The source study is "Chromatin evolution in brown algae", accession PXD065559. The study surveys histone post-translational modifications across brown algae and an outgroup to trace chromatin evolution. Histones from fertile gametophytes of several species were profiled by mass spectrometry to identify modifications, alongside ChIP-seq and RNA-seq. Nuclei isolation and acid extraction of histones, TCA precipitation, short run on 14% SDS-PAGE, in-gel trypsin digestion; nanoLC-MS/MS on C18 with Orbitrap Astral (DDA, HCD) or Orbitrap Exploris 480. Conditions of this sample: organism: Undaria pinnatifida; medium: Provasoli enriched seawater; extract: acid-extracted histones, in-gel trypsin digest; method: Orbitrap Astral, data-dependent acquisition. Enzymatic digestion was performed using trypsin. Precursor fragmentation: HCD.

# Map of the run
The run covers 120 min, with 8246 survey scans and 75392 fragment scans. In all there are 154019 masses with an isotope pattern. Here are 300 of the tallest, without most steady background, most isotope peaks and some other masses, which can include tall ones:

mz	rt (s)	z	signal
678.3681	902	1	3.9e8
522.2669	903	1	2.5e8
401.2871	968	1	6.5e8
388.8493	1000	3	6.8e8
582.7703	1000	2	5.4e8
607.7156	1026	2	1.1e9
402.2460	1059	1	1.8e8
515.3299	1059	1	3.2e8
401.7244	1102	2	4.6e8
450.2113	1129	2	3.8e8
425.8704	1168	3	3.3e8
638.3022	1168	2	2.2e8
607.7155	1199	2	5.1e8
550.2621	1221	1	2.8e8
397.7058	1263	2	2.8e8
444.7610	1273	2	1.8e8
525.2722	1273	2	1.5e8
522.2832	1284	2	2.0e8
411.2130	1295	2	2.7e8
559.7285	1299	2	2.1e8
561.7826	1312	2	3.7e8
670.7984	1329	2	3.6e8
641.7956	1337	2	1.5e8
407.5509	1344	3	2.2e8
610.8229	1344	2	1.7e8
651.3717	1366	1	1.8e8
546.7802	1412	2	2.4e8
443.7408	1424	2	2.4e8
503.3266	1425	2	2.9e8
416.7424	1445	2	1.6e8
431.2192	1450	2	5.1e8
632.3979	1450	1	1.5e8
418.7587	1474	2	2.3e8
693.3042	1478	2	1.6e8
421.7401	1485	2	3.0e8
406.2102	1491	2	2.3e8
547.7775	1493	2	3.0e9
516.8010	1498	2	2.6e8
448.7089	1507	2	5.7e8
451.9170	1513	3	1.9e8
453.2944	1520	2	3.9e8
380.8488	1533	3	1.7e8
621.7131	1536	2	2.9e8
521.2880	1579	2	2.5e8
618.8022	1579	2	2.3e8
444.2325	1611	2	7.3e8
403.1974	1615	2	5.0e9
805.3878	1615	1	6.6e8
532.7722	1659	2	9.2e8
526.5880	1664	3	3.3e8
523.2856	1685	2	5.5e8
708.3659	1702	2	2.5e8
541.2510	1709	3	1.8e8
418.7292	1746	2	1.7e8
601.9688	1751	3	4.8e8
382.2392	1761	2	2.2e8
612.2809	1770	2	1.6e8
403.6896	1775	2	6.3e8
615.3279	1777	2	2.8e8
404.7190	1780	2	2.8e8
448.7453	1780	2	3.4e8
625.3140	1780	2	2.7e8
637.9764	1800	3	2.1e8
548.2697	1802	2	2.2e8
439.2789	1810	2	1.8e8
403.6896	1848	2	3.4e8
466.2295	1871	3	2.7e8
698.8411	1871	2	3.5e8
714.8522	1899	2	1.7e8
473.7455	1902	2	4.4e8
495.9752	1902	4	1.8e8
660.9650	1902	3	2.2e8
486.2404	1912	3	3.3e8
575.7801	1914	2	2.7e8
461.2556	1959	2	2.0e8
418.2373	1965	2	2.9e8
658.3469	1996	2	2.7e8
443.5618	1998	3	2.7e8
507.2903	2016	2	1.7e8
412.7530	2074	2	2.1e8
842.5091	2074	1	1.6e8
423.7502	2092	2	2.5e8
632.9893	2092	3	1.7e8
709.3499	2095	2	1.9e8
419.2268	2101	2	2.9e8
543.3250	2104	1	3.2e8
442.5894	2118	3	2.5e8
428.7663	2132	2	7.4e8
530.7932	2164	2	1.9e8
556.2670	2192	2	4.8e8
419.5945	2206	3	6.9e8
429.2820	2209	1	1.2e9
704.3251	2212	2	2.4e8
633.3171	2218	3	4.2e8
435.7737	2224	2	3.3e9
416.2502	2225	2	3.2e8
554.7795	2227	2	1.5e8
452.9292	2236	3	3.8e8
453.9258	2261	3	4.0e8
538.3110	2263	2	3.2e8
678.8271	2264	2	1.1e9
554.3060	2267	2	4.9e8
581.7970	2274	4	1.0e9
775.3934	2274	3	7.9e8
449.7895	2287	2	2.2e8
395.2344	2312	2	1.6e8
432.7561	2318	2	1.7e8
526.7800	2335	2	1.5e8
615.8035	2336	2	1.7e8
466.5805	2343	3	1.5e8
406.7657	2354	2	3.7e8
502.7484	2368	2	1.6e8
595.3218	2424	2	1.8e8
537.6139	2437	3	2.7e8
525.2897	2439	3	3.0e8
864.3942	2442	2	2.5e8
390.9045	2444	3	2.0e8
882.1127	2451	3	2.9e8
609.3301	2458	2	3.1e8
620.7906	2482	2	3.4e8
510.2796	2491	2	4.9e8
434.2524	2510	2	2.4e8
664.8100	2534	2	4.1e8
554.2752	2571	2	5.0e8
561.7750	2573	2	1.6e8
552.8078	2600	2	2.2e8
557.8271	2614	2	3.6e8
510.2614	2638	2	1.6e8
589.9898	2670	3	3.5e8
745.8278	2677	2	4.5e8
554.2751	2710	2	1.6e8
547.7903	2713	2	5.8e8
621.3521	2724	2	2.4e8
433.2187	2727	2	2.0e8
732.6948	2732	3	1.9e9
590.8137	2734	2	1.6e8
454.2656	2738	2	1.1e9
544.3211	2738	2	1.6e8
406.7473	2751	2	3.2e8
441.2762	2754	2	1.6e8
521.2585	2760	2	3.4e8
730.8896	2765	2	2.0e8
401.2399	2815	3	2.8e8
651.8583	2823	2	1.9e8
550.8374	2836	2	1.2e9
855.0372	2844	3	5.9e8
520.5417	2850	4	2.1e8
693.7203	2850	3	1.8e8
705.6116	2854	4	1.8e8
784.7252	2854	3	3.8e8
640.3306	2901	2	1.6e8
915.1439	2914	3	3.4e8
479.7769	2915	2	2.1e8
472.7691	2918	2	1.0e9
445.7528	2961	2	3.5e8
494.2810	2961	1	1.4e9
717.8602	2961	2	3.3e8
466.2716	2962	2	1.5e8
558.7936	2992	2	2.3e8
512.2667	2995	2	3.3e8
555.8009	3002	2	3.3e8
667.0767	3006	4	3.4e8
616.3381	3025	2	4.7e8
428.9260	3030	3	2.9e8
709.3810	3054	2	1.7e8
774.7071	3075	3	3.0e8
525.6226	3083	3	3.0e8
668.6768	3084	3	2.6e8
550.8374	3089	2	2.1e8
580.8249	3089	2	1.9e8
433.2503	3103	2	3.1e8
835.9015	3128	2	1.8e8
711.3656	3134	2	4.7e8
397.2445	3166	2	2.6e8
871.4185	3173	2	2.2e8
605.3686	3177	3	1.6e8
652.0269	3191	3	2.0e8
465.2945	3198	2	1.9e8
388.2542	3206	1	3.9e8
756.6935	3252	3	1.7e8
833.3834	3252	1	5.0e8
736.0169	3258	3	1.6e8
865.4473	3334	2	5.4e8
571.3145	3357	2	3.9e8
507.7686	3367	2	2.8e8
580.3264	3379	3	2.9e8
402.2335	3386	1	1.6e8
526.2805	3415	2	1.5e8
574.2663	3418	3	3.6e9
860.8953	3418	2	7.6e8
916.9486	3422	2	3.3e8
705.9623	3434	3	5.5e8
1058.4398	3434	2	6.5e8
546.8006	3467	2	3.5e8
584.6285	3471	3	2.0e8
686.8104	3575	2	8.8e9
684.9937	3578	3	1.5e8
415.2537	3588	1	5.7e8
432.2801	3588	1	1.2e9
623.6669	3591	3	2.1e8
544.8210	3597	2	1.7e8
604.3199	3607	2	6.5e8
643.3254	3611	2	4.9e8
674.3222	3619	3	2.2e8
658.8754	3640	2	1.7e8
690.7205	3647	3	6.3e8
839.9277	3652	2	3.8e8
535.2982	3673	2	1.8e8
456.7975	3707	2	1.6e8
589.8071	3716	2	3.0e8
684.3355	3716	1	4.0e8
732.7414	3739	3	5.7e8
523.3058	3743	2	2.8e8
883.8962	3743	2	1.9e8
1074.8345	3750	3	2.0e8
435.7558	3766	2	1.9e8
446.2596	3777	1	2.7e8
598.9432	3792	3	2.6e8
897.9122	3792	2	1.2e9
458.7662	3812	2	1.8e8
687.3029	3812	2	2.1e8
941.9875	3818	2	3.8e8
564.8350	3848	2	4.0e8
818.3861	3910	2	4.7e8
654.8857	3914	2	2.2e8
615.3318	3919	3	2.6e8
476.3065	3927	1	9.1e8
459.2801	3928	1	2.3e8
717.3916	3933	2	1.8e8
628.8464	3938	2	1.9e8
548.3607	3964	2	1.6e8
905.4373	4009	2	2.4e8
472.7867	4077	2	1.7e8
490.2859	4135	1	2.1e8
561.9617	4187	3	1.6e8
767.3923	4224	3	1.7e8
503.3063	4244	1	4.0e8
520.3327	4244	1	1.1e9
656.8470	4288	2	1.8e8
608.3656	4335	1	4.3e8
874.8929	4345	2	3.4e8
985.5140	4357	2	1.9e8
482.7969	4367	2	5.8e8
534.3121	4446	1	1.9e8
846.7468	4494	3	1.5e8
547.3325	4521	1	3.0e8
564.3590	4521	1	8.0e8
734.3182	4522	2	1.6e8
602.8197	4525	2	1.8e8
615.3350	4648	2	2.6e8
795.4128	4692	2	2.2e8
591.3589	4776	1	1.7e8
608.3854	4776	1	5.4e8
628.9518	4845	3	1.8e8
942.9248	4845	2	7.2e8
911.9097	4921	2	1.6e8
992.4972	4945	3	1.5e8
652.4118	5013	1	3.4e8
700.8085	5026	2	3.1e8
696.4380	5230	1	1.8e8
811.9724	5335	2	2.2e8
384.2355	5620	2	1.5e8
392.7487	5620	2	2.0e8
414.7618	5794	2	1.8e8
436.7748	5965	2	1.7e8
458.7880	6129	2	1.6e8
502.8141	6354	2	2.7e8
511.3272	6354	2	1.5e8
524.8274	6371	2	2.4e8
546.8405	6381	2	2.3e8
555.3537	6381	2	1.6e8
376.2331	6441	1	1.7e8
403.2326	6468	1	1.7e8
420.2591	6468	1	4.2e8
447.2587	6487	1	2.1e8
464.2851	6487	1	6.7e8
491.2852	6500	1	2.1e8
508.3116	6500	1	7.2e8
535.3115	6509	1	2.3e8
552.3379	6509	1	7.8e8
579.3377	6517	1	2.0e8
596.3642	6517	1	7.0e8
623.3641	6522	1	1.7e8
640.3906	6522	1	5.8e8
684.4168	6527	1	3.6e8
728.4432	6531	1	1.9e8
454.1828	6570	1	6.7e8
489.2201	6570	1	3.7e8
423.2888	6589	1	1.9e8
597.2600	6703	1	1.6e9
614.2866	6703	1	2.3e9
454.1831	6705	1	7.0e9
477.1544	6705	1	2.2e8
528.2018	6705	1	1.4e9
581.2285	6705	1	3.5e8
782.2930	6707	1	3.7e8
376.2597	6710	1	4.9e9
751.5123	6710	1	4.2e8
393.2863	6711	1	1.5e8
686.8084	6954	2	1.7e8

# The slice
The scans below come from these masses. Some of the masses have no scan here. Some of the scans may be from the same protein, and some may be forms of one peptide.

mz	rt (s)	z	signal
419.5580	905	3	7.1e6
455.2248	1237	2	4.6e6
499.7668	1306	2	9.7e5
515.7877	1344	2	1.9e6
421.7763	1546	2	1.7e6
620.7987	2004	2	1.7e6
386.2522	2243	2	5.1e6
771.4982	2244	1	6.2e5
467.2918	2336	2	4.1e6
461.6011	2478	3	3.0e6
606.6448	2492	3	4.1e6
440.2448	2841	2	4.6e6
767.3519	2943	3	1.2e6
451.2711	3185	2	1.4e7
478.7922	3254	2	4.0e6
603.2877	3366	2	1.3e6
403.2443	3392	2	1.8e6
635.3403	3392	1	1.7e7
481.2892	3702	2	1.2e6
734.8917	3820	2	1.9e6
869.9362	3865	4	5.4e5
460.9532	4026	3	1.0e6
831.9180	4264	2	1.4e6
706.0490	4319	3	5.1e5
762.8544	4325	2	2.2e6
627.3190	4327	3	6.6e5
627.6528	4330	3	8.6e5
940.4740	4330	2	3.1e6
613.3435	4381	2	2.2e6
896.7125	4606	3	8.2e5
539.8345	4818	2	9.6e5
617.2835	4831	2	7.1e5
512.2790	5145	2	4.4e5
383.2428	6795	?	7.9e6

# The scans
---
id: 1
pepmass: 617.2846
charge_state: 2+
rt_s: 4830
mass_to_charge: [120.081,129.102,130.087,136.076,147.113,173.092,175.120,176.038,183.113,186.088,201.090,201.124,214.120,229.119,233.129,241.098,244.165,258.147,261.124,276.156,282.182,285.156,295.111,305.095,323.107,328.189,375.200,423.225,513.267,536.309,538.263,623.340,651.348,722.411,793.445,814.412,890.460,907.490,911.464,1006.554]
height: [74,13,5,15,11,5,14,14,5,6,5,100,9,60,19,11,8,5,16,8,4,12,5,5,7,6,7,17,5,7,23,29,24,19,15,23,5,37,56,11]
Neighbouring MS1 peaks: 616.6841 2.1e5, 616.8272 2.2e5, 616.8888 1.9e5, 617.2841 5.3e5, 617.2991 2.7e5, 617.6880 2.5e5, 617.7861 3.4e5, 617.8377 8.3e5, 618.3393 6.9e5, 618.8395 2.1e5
Putative peptide: [Formyl]-M[Oxidation]FPYIYAER - 90%
From: Small ribosomal subunit protein uS2c (rps2, A0A6B7IKF7, Scytosiphon promiscuus)
What each peak is: y1 (175.120) | y3 (375.200) | y4 (538.263) | y5 (651.348) | y6 (814.412) | y7 (911.464) | b1 (176.038) | b2 (323.107) | y4-NH3++ (261.124) | b2-H2O (305.095) | a2 (295.111) | imm F (120.081) | imm Y (136.076)

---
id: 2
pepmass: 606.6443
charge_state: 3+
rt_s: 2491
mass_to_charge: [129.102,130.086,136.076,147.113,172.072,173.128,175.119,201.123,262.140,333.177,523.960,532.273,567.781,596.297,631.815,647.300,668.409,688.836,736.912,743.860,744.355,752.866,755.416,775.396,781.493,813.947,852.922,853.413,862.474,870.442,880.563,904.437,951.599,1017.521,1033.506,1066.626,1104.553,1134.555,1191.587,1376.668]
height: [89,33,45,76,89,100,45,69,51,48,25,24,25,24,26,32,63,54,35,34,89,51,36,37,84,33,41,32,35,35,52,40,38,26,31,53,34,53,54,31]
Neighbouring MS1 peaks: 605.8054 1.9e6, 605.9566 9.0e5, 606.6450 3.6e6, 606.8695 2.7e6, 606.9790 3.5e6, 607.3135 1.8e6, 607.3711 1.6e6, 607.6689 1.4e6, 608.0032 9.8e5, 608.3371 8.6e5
Putative peptide: ISIQNASSLEKDEVER - 99%
From: Chaperone protein DnaK (dnaK, A0A6B7IIT1, Scytosiphon promiscuus)
What each peak is: y1 (175.119) | y4 (532.273) | y5 (647.300) | y6 (775.396) | y7 (904.437) | y8 (1017.521) | y9 (1104.553) | y10 (1191.587) | y10++ (596.297) | y11++ (631.815) | y12 (1376.668) | y12++ (688.836) | y13++ (752.866) | y15++ (852.922) | b2 (201.123) | y13-H2O++ (743.860) | y13-NH3++ (744.355) | a2 (173.128)

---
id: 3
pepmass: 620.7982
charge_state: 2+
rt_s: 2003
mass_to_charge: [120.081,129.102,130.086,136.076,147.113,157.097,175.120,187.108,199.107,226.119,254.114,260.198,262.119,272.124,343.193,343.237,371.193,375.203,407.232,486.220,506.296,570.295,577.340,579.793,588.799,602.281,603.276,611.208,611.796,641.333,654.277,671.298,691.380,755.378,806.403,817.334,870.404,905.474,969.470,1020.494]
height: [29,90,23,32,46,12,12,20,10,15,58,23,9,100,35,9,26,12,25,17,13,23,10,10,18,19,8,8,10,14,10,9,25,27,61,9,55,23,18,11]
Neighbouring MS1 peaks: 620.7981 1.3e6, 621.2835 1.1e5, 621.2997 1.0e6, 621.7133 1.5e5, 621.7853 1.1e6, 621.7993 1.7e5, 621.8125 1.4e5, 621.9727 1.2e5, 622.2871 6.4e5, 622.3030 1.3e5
Putative peptide: [Formyl]-KDVDNAYM[Oxidation]IK - 90%
From: Keratin, type II cytoskeletal 2 epidermal (KRT2, P35908, Homo sapiens) (or a close relative), a common contaminant
What each peak is: y1 (147.113) | y2 (260.198) | y3 (407.232) | y4 (570.295) | y5 (641.333) | y6 (755.378) | y7 (870.404) | y8 (969.470) | b1 (157.097) | b2 (272.124) | b3 (371.193) | b4 (486.220) | b6 (671.298) | y1-NH3 (130.086) | y3-CH4SO (343.237) | y4-CH4SO (506.296) | y6-CH4SO (691.380) | y7-CH4SO (806.403) | y8-CH4SO (905.474) | y9-CH4SO (1020.494) | b2-H2O (254.114) | b6-NH3 (654.277) | b7-NH3 (817.334) | a1 (129.102) | prec-CH4SO++ (588.799) | prec-H2O++ (611.796) | imm Y (136.076)

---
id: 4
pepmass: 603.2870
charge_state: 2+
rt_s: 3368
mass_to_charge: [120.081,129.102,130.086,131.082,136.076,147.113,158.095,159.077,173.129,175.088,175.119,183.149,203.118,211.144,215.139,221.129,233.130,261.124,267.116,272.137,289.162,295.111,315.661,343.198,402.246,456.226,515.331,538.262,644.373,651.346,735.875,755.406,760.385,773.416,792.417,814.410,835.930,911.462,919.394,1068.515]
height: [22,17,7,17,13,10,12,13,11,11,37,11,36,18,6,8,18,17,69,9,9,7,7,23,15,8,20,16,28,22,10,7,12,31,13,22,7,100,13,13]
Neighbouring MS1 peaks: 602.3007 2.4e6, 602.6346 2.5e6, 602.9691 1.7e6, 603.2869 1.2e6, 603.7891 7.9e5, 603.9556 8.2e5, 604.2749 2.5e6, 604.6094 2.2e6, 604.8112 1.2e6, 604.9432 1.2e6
Compared with scan 1, the neutral mass is about 28.00 Da lighter. Shared peaks include that scan's y1, y4, y5, y6 and y7. Moved by the same mass: that scan's b2 to 295.111.
Putative peptide: M[Oxidation]FPYIYAER - 99%
From: Small ribosomal subunit protein uS2c (rps2, A0A6B7IKF7, Scytosiphon promiscuus)
What each peak is: y1 (175.119) | y4 (538.262) | y5 (651.346) | y6 (814.410) | y7 (911.462) | b2 (295.111) | y1-NH3 (158.095) | y4-NH3++ (261.124) | a2 (267.116) | imm F (120.081) | imm Y (136.076)

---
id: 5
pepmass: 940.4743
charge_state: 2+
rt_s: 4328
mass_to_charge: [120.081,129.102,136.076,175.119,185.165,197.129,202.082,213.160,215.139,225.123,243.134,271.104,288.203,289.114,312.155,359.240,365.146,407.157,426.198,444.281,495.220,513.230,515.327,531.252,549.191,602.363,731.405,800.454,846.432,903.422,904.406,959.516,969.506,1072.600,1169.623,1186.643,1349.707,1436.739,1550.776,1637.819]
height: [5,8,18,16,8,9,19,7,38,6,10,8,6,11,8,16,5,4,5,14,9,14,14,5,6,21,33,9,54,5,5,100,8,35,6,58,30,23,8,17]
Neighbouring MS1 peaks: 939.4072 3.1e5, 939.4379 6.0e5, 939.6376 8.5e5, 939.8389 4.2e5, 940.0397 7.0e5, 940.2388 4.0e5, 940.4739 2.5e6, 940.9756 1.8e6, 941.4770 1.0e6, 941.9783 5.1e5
Putative peptide: EISNSYNILDESGVALR - 99%
From: Putative peroxiredoxin ycf42 (ycf42, A0A6B7IJF7, Scytosiphon promiscuus)
What each peak is: y1 (175.119) | y2 (288.203) | y3 (359.240) | y5 (515.327) | y6 (602.363) | y7 (731.405) | y8 (846.432) | y9 (959.516) | y10 (1072.600) | y11 (1186.643) | y12 (1349.707) | y13 (1436.739) | y14 (1550.776) | y15 (1637.819) | b2 (243.134) | y11-NH3 (1169.623) | b2-H2O (225.123) | b3-H2O (312.155) | b4-H2O (426.198) | b5-H2O (513.230) | b8-H2O (903.422) | b8-NH3 (904.406) | a2 (215.139) | internal-SN (202.082) | internal-SNS-H2O (271.104) | internal-SNS (289.114) | internal-NSY (365.146) | imm Y (136.076)

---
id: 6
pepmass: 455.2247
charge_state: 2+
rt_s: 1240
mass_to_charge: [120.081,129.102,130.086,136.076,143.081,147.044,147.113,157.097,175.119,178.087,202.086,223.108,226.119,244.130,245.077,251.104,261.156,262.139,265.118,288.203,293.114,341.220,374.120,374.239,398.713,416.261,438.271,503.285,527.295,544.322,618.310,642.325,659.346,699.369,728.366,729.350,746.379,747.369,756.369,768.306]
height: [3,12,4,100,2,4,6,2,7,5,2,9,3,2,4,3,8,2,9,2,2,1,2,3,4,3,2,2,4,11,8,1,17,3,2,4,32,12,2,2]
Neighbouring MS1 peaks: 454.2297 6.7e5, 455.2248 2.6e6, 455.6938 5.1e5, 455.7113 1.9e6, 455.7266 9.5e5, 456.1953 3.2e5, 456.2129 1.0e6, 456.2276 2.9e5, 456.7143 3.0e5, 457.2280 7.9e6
Putative peptide: YSDQQLR - 99%
From: Ribosomal protein (rpl1, A0A6B7IKS5, Scytosiphon promiscuus)
What each peak is: y1 (175.119) | y2 (288.203) | y3 (416.261) | y4 (544.322) | y5 (659.346) | y6 (746.379) | b2 (251.104) | y4-NH3 (527.295) | y5-NH3 (642.325) | y6-H2O (728.366) | y6-NH3 (729.350) | a2 (223.108) | imm Y (136.076)

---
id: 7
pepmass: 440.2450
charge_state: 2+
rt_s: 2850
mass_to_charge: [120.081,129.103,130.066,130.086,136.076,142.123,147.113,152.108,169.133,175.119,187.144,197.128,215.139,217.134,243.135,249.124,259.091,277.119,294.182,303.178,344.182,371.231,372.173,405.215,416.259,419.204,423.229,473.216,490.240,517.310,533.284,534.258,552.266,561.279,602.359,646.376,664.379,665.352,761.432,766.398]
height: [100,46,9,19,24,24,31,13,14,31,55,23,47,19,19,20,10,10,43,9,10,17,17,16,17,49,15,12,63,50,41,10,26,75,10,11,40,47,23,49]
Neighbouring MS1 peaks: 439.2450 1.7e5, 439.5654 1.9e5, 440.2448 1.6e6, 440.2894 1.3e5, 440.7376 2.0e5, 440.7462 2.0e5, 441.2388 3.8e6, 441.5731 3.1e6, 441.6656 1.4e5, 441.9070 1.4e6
Putative peptide: LTLEEFK - 99%
From: Ribosomal protein (rpl1, A0A6B7IKS5, Scytosiphon promiscuus)
What each peak is: y1 (147.113) | y2 (294.182) | y3 (423.229) | y4 (552.266) | y5 (665.352) | y6 (766.398) | b2 (215.139) | y1-H2O (129.103) | y1-NH3 (130.086) | y3-H2O (405.215) | y4-H2O (534.258) | b2-H2O (197.128) | a2 (187.144) | internal-LE (243.135) | internal-EF-CO (249.124) | internal-EE (259.091) | internal-EF (277.119) | internal-TLE (344.182) | imm F (120.081)

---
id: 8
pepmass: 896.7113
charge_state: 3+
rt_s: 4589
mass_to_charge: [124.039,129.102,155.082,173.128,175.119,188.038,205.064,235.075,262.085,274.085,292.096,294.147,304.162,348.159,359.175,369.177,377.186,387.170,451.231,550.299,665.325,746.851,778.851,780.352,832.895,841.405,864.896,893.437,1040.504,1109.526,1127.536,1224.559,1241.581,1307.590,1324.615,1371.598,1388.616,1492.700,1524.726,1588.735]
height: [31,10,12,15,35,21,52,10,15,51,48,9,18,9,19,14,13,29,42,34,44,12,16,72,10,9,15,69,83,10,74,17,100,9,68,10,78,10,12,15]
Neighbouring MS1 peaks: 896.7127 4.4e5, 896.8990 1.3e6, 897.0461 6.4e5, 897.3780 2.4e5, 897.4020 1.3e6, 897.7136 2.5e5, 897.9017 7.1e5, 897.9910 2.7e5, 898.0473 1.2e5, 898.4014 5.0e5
Putative peptide: unassigned

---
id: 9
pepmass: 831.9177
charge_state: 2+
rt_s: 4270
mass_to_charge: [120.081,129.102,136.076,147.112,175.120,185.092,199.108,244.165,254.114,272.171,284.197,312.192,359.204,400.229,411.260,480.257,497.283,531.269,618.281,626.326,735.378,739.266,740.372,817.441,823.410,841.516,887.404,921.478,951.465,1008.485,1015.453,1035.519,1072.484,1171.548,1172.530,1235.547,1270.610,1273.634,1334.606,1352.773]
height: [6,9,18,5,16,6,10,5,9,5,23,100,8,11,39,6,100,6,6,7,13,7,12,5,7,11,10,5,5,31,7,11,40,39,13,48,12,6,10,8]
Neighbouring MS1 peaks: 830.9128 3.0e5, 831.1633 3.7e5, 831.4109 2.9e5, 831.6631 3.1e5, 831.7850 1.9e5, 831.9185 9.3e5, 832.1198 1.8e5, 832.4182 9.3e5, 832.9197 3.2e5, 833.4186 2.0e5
Putative peptide: GGVATEINSVNYVSPR - 70%
From: Photosystem II CP43 reaction center protein (psbC, A0A6B7IKG4, Scytosiphon promiscuus), if the peptide is right
What each peak is: y1 (175.120) | y2 (272.171) | y3 (359.204) | y6 (735.378) | y8 (921.478) | y9 (1035.519) | prec-NH3++ (823.410) | imm Y (136.076)

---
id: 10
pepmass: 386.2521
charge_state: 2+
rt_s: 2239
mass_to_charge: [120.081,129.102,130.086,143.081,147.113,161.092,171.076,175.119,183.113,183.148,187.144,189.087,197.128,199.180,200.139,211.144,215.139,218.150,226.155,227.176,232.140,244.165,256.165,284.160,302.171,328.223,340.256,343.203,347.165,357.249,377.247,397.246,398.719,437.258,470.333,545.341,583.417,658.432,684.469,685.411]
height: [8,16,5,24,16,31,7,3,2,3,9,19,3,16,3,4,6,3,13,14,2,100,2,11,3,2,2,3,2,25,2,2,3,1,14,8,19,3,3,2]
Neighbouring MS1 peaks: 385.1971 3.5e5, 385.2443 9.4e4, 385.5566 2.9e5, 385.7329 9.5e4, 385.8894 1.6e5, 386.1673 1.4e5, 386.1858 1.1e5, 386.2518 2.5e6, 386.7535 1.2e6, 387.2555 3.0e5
Putative peptide: STLILPK - 99%
From: Ribosomal protein (rpl1, A0A6B7IKS5, Scytosiphon promiscuus)
What each peak is: y1 (147.113) | y2 (244.165) | y3 (357.249) | y4 (470.333) | y5 (583.417) | y6 (684.469) | b2 (189.087) | b3 (302.171) | y1-H2O (129.102) | y1-NH3 (130.086) | y2-H2O (226.155) | b2-H2O (171.076) | b3-H2O (284.160) | b4-H2O (397.246) | a2 (161.092) | prec-H2O++ (377.247) | internal-LP-CO (183.148) | internal-TL-CO (187.144) | internal-TL-H2O (197.128) | internal-LI-CO (199.180) | internal-LP (211.144) | internal-TL (215.139) | internal-LI (227.176) | internal-TLI (328.223)

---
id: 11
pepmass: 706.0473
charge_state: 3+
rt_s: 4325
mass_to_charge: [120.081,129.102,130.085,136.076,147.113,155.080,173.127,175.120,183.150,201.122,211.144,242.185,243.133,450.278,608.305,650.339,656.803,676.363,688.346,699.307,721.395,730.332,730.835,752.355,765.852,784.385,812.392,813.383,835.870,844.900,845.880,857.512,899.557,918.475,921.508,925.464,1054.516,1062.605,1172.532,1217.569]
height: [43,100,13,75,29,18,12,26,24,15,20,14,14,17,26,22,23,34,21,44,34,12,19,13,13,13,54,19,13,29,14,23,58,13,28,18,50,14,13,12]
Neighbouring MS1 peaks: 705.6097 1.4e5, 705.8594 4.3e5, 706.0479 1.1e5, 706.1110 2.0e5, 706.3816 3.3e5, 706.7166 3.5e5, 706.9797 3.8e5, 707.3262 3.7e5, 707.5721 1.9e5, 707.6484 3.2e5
Putative peptide: no reliable match

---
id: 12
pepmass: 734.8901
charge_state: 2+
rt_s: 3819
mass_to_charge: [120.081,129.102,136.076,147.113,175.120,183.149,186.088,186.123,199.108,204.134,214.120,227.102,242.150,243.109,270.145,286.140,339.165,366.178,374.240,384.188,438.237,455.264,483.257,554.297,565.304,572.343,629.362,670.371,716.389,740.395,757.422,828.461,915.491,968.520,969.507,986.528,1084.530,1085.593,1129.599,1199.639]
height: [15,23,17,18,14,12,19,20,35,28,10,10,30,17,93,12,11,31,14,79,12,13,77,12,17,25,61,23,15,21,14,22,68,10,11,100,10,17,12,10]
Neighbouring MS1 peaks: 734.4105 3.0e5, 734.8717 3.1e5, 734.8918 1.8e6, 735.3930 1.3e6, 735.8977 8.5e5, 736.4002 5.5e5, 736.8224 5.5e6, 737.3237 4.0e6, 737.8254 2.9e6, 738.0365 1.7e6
Putative peptide: [Formyl]-LGANVASAQGPTGLGK - 90%
From: Photosystem II CP43 reaction center protein (psbC, A0A6B7IKG4, Scytosiphon promiscuus)
What each peak is: y1 (147.113) | y2 (204.134) | y4 (374.240) | y6 (572.343) | y7 (629.362) | y8 (757.422) | y9 (828.461) | y10 (915.491) | y11 (986.528) | y12 (1085.593) | y13 (1199.639) | b2 (199.108) | b3 (270.145) | b4 (384.188) | b5 (483.257) | b6 (554.297) | y1-H2O (129.102) | y2-H2O (186.123) | y8-NH3 (740.395) | y11-H2O (968.520) | y11-NH3 (969.507) | b4-H2O (366.178) | a3 (242.150) | a5 (455.264) | internal-AN (186.088) | internal-NV (214.120) | internal-GAN (243.109)

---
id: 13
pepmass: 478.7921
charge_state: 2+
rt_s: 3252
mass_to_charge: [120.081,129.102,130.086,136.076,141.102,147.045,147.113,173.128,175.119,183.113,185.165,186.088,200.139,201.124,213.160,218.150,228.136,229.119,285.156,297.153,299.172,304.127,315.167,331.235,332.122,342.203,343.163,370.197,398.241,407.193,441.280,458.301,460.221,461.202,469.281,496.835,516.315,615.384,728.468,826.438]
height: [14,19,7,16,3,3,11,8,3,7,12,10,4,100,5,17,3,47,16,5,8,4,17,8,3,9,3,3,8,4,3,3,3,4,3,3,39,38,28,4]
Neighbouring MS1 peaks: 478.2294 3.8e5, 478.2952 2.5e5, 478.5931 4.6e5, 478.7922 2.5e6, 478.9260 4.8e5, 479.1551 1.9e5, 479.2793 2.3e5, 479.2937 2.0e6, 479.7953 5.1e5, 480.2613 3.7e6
Putative peptide: DLLVGQIAK - 99%
From: Chaperone protein DnaK (dnaK, A0A6B7IIT1, Scytosiphon promiscuus)
What each peak is: y1 (147.113) | y2 (218.150) | y3 (331.235) | y5 (516.315) | y6 (615.384) | y7 (728.468) | b2 (229.119) | b3 (342.203) | y1-H2O (129.102) | y1-NH3 (130.086) | y2-H2O (200.139) | y4-H2O (441.280) | a2 (201.124) | internal-LV-CO (185.165) | internal-GQ (186.088) | internal-LV (213.160) | internal-VGQ (285.156) | internal-GQI (299.172) | internal-LVGQ (398.241)

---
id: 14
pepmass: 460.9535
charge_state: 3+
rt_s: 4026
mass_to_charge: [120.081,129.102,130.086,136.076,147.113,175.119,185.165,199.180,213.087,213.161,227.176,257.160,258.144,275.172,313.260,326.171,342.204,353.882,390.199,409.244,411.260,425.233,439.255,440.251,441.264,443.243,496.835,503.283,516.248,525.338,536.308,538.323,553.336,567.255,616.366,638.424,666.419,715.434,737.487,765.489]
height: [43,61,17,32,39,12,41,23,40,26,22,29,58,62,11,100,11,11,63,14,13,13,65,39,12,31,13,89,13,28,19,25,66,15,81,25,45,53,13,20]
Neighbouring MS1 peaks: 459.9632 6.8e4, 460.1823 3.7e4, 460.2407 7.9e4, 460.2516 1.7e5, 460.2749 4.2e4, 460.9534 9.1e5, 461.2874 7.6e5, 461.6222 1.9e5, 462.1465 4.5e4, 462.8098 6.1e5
Putative peptide: KVPDILVIIDQK - 99%
From: Small ribosomal subunit protein uS2c (rps2, A0A6B7IKF7, Scytosiphon promiscuus)
What each peak is: y1 (147.113) | y2 (275.172) | y3 (390.199) | y4 (503.283) | y5 (616.366) | y6 (715.434) | b4 (440.251) | b5 (553.336) | b6 (666.419) | b7 (765.489) | y1-H2O (129.102) | y1-NH3 (130.086) | y2-H2O (257.160) | y2-NH3 (258.144) | b5-NH3 (536.308) | a5 (525.338) | a6 (638.424) | internal-LV-CO (185.165) | internal-IL-CO (199.180) | internal-PD (213.087) | internal-LV (213.161) | internal-IL (227.176) | internal-PDI (326.171) | internal-DIL (342.204) | internal-PDIL (439.255) | internal-PDILV (538.323)

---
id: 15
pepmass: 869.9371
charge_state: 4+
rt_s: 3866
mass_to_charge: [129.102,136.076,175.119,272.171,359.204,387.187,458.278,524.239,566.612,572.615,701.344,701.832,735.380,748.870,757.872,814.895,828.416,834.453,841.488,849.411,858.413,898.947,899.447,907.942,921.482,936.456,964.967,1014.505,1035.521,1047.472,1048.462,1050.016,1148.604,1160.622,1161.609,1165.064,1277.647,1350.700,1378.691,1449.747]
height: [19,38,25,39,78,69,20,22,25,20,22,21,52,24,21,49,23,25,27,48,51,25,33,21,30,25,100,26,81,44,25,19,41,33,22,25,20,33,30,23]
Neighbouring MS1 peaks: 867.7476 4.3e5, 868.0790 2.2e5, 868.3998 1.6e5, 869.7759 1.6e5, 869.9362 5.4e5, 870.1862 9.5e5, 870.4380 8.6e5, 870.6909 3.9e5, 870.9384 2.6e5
Putative peptide: RAAEYM[Oxidation]THAPLGSLNSVGGVATEINSVNYVSPR - 98%
From: Photosystem II CP43 reaction center protein (psbC, A0A6B7IKG4, Scytosiphon promiscuus)
What each peak is: y1 (175.119) | y2 (272.171) | y3 (359.204) | y4 (458.278) | y6 (735.380) | y7 (834.453) | y8 (921.482) | y9 (1035.521) | y10 (1148.604) | y11 (1277.647) | y12 (1378.691) | y13 (1449.747) | b9 (1047.472) | b9++ (524.239) | b13++ (701.344) | b14++ (757.872) | b15++ (814.895) | b16++ (858.413) | b16+++ (572.615) | b17++ (907.942) | b18++ (936.456) | b19++ (964.967) | b20++ (1014.505) | b21++ (1050.016) | b23++ (1165.064) | b14-H2O++ (748.870) | b16-H2O++ (849.411) | b17-H2O++ (898.947) | b17-NH3++ (899.447) | imm Y (136.076)

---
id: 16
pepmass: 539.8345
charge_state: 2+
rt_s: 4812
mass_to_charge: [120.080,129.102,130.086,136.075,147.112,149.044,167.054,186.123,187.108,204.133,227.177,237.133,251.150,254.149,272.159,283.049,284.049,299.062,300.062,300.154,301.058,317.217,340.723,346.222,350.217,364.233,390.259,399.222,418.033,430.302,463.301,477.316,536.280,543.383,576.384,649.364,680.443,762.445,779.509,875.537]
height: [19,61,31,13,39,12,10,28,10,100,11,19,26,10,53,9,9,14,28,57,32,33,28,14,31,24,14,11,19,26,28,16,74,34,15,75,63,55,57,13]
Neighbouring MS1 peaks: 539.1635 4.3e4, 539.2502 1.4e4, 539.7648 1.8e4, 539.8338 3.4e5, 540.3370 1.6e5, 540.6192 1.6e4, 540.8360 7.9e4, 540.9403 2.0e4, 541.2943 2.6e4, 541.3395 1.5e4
Putative peptide: [Formyl]-TGIVHLLIGK - 85%
From: Ribosomal protein (rpl1, A0A6B7IKS5, Scytosiphon promiscuus)
What each peak is: y1 (147.112) | y2 (204.133) | y3 (317.217) | y4 (430.302) | y5 (543.383) | y6 (680.443) | y6++ (340.723) | y7 (779.509) | y7++ (390.259) | b3 (300.154) | b4 (399.222) | b5 (536.280) | b6 (649.364) | b7 (762.445) | b8 (875.537) | y1-H2O (129.102) | y1-NH3 (130.086) | y2-H2O (186.123) | y2-NH3 (187.108) | a3 (272.159) | internal-LL (227.177) | internal-VH (237.133) | internal-HL (251.150) | internal-IVH (350.217) | internal-HLL (364.233) | internal-IVHL (463.301) | internal-HLLI (477.316)

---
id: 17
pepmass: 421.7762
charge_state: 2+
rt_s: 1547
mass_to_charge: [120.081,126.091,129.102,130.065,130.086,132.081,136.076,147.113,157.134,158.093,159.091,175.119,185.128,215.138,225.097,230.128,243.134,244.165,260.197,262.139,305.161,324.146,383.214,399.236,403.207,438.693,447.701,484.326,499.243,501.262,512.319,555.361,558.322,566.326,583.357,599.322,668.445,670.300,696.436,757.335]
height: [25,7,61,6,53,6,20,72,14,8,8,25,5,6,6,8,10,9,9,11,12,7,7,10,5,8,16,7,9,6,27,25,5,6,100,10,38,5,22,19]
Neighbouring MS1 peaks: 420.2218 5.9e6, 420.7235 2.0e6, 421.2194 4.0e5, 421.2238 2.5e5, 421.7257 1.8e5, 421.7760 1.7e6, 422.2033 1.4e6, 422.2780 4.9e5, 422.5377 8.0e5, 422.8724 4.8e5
Putative peptide: REIIAIK - 65%
From: Small ribosomal subunit protein uS2c (rps2, A0A6B7IKF7, Scytosiphon promiscuus), if the peptide is right
What each peak is: y1 (147.113) | y2 (260.197) | b3 (399.236) | b4 (512.319) | b5 (583.357) | b6 (696.436) | y1-H2O (129.102) | y1-NH3 (130.086) | b5-NH3 (566.326) | a4 (484.326) | a5 (555.361) | a6 (668.445) | internal-IA-CO (157.134) | internal-IA (185.128) | internal-EI-CO (215.138) | internal-EI (243.134)

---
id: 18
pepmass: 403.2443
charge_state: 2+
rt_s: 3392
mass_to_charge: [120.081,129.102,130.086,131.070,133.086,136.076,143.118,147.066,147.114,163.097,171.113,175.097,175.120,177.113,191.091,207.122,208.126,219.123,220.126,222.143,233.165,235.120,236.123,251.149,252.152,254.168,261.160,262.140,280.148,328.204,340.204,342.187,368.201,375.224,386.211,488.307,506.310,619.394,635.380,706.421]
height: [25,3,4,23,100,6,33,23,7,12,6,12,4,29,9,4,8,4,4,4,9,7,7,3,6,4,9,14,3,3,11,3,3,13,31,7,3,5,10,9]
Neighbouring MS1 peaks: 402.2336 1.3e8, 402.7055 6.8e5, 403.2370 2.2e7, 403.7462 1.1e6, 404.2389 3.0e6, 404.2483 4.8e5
Putative peptide: GLFIIDK - 90%
From: Putative peroxiredoxin ycf42 (ycf42, A0A6B7IJF7, Scytosiphon promiscuus)
What each peak is: y1 (147.114) | y2 (262.140) | y3 (375.224) | y4 (488.307) | y5 (635.380) | b2 (171.113) | y1-H2O (129.102) | y1-NH3 (130.086) | a2 (143.118) | imm F (120.081)

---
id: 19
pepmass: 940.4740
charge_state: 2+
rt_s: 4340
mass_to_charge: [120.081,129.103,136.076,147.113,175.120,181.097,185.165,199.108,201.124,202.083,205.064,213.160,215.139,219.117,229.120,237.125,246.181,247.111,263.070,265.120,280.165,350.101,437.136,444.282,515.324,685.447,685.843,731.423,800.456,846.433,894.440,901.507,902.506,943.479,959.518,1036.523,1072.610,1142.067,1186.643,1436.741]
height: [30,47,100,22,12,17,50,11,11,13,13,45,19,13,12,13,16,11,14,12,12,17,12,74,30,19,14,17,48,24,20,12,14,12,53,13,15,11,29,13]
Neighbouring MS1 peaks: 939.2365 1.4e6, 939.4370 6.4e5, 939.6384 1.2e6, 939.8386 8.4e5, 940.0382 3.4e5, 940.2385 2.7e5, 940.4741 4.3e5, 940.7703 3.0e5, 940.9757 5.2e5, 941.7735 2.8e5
Same precursor as scan 5 and at about the same time. Recurring here: scan 5's y1, y5, y8, y9, y10, y11 and y13.
Putative peptide: EISNSYNILDESGVALR - 90%
From: Putative peroxiredoxin ycf42 (ycf42, A0A6B7IJF7, Scytosiphon promiscuus)
What each peak is: y1 (175.120) | y5 (515.324) | y8 (846.433) | y9 (959.518) | y10 (1072.610) | y11 (1186.643) | y13 (1436.741) | a2 (215.139) | imm Y (136.076)

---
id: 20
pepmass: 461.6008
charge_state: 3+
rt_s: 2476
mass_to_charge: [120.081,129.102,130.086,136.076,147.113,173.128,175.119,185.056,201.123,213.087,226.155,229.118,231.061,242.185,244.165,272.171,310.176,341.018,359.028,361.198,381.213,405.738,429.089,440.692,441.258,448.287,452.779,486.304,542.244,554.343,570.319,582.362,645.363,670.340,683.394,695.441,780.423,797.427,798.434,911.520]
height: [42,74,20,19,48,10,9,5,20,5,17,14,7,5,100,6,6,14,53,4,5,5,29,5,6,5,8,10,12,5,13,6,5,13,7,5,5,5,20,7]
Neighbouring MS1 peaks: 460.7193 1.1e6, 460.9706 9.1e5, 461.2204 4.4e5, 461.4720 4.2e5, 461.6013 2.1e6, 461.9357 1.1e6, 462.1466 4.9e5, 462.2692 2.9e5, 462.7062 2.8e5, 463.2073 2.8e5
Putative peptide: [Acetyl]-SVIKKPDLTDPK - 90%
From: Cytochrome b6-f complex subunit 4 (petD, A0A7S6UA39, Schizocladia ischiensis)
What each peak is: y1 (147.113) | y2 (244.165) | b2 (229.118) | b6 (695.441) | b7++ (405.738) | b10++ (570.319) | y1-H2O (129.102) | y1-NH3 (130.086) | y2-H2O (226.155) | y6-H2O (670.340) | a2 (201.123) | internal-PDLTD (542.244)

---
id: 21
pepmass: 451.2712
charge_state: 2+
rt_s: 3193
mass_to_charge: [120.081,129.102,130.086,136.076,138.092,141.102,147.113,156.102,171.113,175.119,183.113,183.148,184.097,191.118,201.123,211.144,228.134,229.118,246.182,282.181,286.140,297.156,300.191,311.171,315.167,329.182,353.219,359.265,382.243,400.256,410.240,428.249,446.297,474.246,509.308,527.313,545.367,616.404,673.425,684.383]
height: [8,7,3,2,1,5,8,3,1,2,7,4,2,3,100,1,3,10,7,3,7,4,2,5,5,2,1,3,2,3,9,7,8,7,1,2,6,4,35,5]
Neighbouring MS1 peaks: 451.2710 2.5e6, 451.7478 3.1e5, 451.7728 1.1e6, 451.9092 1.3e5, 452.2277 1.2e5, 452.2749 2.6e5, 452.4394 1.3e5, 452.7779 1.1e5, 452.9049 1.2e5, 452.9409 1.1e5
Putative peptide: no confident match

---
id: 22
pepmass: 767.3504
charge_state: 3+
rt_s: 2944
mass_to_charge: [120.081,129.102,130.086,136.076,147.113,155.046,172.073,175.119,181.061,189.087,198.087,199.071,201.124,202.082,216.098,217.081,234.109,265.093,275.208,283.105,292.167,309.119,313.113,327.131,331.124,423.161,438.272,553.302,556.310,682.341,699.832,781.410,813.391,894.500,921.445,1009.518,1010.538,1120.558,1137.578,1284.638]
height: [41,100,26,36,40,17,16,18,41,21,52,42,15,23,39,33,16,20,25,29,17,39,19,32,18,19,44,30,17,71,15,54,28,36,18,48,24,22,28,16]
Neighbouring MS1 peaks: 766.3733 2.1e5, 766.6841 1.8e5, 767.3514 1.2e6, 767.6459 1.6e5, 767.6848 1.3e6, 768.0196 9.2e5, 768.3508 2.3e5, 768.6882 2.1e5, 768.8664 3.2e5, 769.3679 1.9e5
Putative peptide: [Formyl]-TSQNSELNNM[Oxidation]QDLVEDYKK - 80%; else TS[Formyl]QNSELNNM[Oxidation]QDLVEDYKK - 5%
The doubt is over which residue is modified.
From: Keratin, type II cytoskeletal 2 epidermal (KRT2, P35908, Homo sapiens) (or a close relative), a common contaminant
What each peak is for the first candidate: y1 (147.113) | y2 (275.208) | y3 (438.272) | y4 (553.302) | y5 (682.341) | y6 (781.410) | y7 (894.500) | y8 (1009.518) | y9 (1137.578) | y11++ (699.832) | y13++ (813.391) | y15++ (921.445) | b2 (217.081) | y1-H2O (129.102) | y1-NH3 (130.086) | y9-NH3 (1120.558) | b2-H2O (199.071) | b3-H2O (327.131) | a2 (189.087) | internal-SQ-H2O (198.087) | internal-NS (202.082) | internal-SQ (216.098) | internal-YK (292.167) | internal-NSE-H2O (313.113) | internal-NSE (331.124) | imm Y (136.076)

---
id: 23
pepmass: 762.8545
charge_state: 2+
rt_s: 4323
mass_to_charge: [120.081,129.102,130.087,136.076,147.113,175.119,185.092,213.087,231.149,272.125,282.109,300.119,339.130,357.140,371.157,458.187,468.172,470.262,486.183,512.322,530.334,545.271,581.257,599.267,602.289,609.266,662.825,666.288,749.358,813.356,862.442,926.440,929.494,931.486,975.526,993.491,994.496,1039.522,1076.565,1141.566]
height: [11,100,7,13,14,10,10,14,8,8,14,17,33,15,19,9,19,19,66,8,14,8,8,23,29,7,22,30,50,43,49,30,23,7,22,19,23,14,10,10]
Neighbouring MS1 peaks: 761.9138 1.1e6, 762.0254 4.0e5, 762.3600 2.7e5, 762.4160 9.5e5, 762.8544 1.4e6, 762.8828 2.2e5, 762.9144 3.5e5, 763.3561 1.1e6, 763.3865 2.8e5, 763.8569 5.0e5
Putative peptide: [Formyl]-SPSGEIIFGGETM[Oxidation]R - 80%; else S[Formyl]PSGEIIFGGETM[Oxidation]R - 5%
The doubt is over which residue is modified.
From: Photosystem II CP43 reaction center protein (psbC, A0A6B7IKG4, Scytosiphon promiscuus)
What each peak is for the first candidate: y1 (175.119) | y5 (609.266) | y6 (666.288) | y7 (813.356) | y8 (926.440) | y9 (1039.522) | b2 (213.087) | b3 (300.119) | b4 (357.140) | b5 (486.183) | b6 (599.267) | y5-CH4SO (545.271) | y6-CH4SO (602.289) | y7-CH4SO (749.358) | y8-CH4SO (862.442) | y9-CH4SO (975.526) | b3-H2O (282.109) | b4-H2O (339.130) | b5-H2O (468.172) | b6-H2O (581.257) | a2 (185.092) | a3 (272.125) | a5 (458.187) | internal-PSGE (371.157) | imm F (120.081)

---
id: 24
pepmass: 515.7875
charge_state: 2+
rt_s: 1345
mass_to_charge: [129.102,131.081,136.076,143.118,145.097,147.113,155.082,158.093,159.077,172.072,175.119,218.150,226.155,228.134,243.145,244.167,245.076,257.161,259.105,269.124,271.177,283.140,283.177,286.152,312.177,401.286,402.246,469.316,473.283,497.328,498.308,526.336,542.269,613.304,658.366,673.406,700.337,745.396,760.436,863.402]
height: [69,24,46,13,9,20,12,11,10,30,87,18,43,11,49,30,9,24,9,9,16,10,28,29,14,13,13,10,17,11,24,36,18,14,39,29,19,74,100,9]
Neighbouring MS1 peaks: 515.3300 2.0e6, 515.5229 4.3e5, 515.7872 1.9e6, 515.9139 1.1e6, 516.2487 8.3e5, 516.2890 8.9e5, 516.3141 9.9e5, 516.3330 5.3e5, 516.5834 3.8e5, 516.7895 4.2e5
Putative peptide: GGGVSFGPKPK - 99%
From: Large ribosomal subunit protein uL4c (rpl4, A0A6B7ILA4, Scytosiphon promiscuus)
What each peak is: y1 (147.113) | y2 (244.167) | y4 (469.316) | y5 (526.336) | y6 (673.406) | y7 (760.436) | b3 (172.072) | y1-H2O (129.102) | y2-H2O (226.155) | internal-GPK (283.177)

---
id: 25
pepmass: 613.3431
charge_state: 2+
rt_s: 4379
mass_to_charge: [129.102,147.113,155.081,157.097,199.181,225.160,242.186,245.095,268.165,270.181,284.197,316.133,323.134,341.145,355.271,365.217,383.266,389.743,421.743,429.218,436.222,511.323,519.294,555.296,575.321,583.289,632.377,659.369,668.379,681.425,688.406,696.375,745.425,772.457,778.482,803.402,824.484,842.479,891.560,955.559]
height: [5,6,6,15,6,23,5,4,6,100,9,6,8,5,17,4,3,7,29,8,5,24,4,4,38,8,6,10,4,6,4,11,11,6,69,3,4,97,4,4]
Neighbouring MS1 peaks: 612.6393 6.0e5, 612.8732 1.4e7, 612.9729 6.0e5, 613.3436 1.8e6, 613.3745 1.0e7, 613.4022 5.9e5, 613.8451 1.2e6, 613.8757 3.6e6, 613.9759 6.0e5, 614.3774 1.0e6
Putative peptide: [Gln->pyro-Glu]-QAASLIAIEAQK - 90%
From: Small ribosomal subunit protein uS2c (rps2, A0A6B7IKF7, Scytosiphon promiscuus)
What each peak is: y1 (147.113) | y6 (659.369) | y7 (772.457) | b4 (341.145) | y1-H2O (129.102) | y9-NH3 (955.559) | b4-H2O (323.134) | b5-H2O (436.222) | a2 (155.081)

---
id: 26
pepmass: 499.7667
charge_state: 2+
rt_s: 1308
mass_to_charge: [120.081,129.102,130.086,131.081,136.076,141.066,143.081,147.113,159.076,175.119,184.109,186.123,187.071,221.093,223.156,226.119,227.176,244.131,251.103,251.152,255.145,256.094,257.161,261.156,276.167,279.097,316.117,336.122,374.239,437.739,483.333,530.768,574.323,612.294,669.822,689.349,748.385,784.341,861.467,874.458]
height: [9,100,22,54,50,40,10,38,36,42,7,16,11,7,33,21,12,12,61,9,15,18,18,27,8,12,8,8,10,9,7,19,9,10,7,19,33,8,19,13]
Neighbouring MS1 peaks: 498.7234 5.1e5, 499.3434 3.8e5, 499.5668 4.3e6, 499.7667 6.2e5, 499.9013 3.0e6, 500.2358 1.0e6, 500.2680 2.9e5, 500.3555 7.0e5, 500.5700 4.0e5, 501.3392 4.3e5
Putative peptide: HIEETLTR - 95%
From: Chaperone protein DnaK (dnaK, A0A6B7IIT1, Scytosiphon promiscuus)
What each peak is: y1 (175.119) | y2 (276.167) | y6 (748.385) | y7 (861.467) | b2 (251.152) | a2 (223.156)

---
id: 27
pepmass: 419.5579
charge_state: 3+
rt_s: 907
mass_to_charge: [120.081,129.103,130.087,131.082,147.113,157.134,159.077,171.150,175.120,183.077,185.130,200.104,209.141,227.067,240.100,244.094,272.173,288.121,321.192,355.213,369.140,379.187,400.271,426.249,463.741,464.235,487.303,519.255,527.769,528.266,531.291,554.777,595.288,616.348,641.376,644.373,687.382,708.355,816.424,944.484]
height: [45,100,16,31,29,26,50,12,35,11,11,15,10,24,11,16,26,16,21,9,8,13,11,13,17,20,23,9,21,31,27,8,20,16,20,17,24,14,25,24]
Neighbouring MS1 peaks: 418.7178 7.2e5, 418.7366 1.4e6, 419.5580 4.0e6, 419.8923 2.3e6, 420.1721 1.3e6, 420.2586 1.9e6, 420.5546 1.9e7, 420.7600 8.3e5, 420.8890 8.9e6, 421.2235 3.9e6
Putative peptide: KISEN[Deamidated]GIFYGK - 25%
From: Large ribosomal subunit protein bL9c (rpl9, A0A0R6M3Q5, Undaria pinnatifida), if the peptide is right
What each peak is: y1 (147.113) | y1-H2O (129.103) | y1-NH3 (130.087) | imm F (120.081)

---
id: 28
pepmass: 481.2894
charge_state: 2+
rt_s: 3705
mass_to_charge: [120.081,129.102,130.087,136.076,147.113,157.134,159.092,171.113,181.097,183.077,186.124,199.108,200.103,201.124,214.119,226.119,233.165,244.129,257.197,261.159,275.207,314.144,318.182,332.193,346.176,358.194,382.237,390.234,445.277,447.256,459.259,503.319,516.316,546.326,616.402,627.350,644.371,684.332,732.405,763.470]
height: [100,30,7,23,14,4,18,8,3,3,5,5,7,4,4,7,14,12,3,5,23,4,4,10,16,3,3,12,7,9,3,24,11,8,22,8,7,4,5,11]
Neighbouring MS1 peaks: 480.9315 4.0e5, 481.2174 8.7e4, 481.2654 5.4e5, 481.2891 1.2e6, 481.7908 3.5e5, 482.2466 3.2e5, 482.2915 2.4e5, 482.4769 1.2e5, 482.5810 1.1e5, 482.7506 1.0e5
Putative peptide: [Formyl]-GLFIIDKK - 85%
From: Putative peroxiredoxin ycf42 (ycf42, A0A6B7IJF7, Scytosiphon promiscuus)
What each peak is: y1 (147.113) | y2 (275.207) | y3 (390.234) | y4 (503.319) | y5 (616.402) | y6 (763.470) | y6++ (382.237) | b2 (199.108) | b3 (346.176) | b4 (459.259) | y1-H2O (129.102) | y1-NH3 (130.087) | y2-H2O (257.197) | b2-H2O (181.097) | a2 (171.113) | a3 (318.182) | internal-LF-CO (233.165) | internal-DK (244.129) | internal-LF (261.159) | imm F (120.081)

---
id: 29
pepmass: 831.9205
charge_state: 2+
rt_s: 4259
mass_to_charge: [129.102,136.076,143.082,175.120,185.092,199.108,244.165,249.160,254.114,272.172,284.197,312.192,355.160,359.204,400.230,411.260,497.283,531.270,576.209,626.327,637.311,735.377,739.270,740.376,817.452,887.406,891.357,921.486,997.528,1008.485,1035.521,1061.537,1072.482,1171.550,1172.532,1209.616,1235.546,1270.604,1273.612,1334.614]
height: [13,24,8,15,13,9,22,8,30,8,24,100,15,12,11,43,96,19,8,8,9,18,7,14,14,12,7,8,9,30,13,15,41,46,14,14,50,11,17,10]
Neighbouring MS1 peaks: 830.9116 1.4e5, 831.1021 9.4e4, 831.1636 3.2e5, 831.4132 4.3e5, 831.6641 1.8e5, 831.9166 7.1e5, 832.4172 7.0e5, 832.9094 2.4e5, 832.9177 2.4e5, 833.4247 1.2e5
Against scan 15, the neutral mass is about 1813.89 Da lighter. Shared peaks include that scan's y1, y2, y3, y6, y8 and y9.
Putative peptide: GGVATEINSVNYVSPR - 75%
From: Photosystem II CP43 reaction center protein (psbC, A0A6B7IKG4, Scytosiphon promiscuus), if the peptide is right
What each peak is: y1 (175.120) | y2 (272.172) | y3 (359.204) | y6 (735.377) | y8 (921.486) | y9 (1035.521) | imm Y (136.076)

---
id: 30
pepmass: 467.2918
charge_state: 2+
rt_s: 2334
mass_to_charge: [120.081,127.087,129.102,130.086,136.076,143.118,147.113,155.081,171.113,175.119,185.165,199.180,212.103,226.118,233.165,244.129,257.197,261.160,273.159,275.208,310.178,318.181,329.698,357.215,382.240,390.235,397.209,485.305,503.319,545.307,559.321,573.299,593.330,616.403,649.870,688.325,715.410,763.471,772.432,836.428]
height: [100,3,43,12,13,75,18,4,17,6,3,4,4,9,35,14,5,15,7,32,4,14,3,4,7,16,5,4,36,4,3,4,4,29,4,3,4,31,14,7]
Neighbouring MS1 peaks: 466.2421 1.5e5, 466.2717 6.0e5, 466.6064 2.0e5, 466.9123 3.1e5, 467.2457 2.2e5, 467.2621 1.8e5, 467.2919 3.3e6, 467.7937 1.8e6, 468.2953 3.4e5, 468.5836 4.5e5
Relative to scan 28, this peptide measures about 28.00 Da lighter. The peaks in common include scan 28's y1, y2, y3, y4, y5, y6 and y6++. Moved by the same mass: scan 28's b2 to 171.113, b3 to 318.181.
Putative peptide: GLFIIDKK - 99%
From: Putative peroxiredoxin ycf42 (ycf42, A0A6B7IJF7, Scytosiphon promiscuus)
What each peak is: y1 (147.113) | y2 (275.208) | y3 (390.235) | y4 (503.319) | y5 (616.403) | y6 (763.471) | y6++ (382.240) | b2 (171.113) | b3 (318.181) | y1-H2O (129.102) | y1-NH3 (130.086) | y2-H2O (257.197) | y4-H2O (485.305) | a2 (143.118) | internal-LF-CO (233.165) | internal-DK (244.129) | internal-LF (261.160) | internal-IDK (357.215) | imm F (120.081)

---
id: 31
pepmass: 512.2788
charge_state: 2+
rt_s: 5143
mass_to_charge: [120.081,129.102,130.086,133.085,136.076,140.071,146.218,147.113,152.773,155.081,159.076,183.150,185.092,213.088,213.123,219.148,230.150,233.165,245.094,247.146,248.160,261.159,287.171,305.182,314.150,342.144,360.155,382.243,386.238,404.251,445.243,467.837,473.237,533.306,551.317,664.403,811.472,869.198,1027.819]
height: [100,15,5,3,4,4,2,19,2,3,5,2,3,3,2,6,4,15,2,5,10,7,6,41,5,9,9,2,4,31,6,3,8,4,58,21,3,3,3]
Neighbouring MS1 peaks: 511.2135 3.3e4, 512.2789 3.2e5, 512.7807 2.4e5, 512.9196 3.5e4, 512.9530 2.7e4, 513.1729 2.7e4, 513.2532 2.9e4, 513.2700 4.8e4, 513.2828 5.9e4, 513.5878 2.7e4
Putative peptide: [Gln->pyro-Glu]-QTFLFVGTK - 99%
From: Small ribosomal subunit protein uS2c (rps2, A0A6B7IKF7, Scytosiphon promiscuus)
What each peak is: y1 (147.113) | y2 (248.160) | y3 (305.182) | y4 (404.251) | y5 (551.317) | y6 (664.403) | y7 (811.472) | b2 (213.088) | b3 (360.155) | b4 (473.237) | y1-H2O (129.102) | y1-NH3 (130.086) | y2-H2O (230.150) | y3-H2O (287.171) | y4-H2O (386.238) | y5-H2O (533.306) | b3-H2O (342.144) | a2 (185.092) | a4 (445.243) | internal-GT (159.076) | internal-FV-CO (219.148) | internal-FL-CO (233.165) | internal-FV (247.146) | internal-FL (261.159) | imm F (120.081)

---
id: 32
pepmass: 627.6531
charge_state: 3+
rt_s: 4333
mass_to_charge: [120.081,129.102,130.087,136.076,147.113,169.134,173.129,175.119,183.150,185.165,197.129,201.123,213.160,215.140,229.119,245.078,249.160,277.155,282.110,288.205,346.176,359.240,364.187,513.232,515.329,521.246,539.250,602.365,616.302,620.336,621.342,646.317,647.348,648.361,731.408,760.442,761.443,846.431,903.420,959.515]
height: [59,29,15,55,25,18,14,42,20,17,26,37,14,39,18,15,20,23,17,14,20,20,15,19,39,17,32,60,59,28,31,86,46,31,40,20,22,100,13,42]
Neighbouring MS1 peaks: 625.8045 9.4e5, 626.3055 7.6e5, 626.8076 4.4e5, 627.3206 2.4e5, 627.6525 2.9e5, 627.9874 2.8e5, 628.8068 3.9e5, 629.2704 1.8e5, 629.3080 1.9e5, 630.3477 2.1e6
Putative peptide: EISNSYNILDESGVALR isolated at M+1 - 99%
From: Putative peroxiredoxin ycf42 (ycf42, A0A6B7IJF7, Scytosiphon promiscuus)
What each peak is: y1 (175.119) | y2 (288.205) | y3 (359.240) | y5 (515.329) | y6 (602.365) | y7 (731.408) | y8 (846.431) | y9 (959.515) | b5-H2O (513.232) | b8-H2O (903.420) | a2 (215.140) | imm Y (136.076)

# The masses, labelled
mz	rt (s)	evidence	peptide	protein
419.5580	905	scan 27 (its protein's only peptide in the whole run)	KISEN[Deamidated]GIFYGK (only a guess)	rpl9, if the peptide is right (rests on one peptide)
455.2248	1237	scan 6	YSDQQLR	rpl1
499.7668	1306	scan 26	HIEETLTR	dnaK
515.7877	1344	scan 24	GGGVSFGPKPK	rpl4
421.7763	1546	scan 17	REIIAIK (uncertain)	rps2, if the peptide is right
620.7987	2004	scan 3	[Formyl]-KDVDNAYM[Oxidation]IK	KRT2 of Homo sapiens (or a close relative), a contaminant
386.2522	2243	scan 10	STLILPK	rpl1
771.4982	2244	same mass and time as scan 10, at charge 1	STLILPK	rpl1
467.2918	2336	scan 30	GLFIIDKK	ycf42
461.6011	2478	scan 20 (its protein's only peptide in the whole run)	[Acetyl]-SVIKKPDLTDPK	petD (rests on one peptide)
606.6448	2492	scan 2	ISIQNASSLEKDEVER	dnaK
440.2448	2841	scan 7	LTLEEFK	rpl1
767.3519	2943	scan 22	[Formyl]-TSQNSELNNM[Oxidation]QDLVEDYKK (site uncertain)	KRT2 of Homo sapiens (or a close relative), a contaminant
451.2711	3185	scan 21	no label	-
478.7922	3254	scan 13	DLLVGQIAK	dnaK
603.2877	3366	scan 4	M[Oxidation]FPYIYAER	rps2
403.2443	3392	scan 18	GLFIIDK	ycf42
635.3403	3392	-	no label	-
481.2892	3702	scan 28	[Formyl]-GLFIIDKK	ycf42
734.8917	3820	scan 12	[Formyl]-LGANVASAQGPTGLGK	psbC
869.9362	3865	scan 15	RAAEYM[Oxidation]THAPLGSLNSVGGVATEINSVNYVSPR	psbC
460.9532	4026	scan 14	KVPDILVIIDQK	rps2
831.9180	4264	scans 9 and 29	GGVATEINSVNYVSPR (uncertain)	psbC, if the peptide is right
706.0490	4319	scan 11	no label	-
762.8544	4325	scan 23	[Formyl]-SPSGEIIFGGETM[Oxidation]R (site uncertain)	psbC
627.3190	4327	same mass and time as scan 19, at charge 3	EISNSYNILDESGVALR	ycf42
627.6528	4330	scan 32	EISNSYNILDESGVALR isolated at M+1	ycf42
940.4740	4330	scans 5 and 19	EISNSYNILDESGVALR	ycf42
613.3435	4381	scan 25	[Gln->pyro-Glu]-QAASLIAIEAQK	rps2
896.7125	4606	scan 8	no label	-
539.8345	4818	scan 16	[Formyl]-TGIVHLLIGK	rpl1
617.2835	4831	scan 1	[Formyl]-M[Oxidation]FPYIYAER	rps2
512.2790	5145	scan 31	[Gln->pyro-Glu]-QTFLFVGTK	rps2
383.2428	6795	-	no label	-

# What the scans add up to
- Scans 1, 4, 14, 25 and 31: 4 peptides of Small ribosomal subunit protein uS2c (rps2, A0A6B7IKF7, Scytosiphon promiscuus). These scans cover residues 27-35, 65-73, 75-86 and 156-167 of its 231 residues. Scan 17 may belong here too.
- Scans 2, 13 and 26: 3 peptides of Chaperone protein DnaK (dnaK, A0A6B7IIT1, Scytosiphon promiscuus). These scans cover residues 51-59, 294-301 and 498-513 of its 631 residues.
- Scans 3 and 22: 2 peptides of Keratin, type II cytoskeletal 2 epidermal (KRT2, P35908, Homo sapiens), a common contaminant. These scans cover residues 248-266 and 287-296 of its 639 residues.
- Scans 5, 18, 19, 28, 30 and 32: 3 peptides of Putative peroxiredoxin ycf42 (ycf42, A0A6B7IJF7, Scytosiphon promiscuus). These scans cover residues 111-135 of its 186 residues.
- Scans 6, 7, 10 and 16: 4 peptides of Ribosomal protein (rpl1, A0A6B7IKS5, Scytosiphon promiscuus). These scans cover residues 53-66, 150-156 and 167-176 of its 230 residues.
- Scans 12, 15 and 23: 3 peptides of Photosystem II CP43 reaction center protein (psbC, A0A6B7IKG4, Scytosiphon promiscuus). These scans cover residues 325-340, 345-358 and 392-424 of its 474 residues. Scans 9 and 29 may belong here too.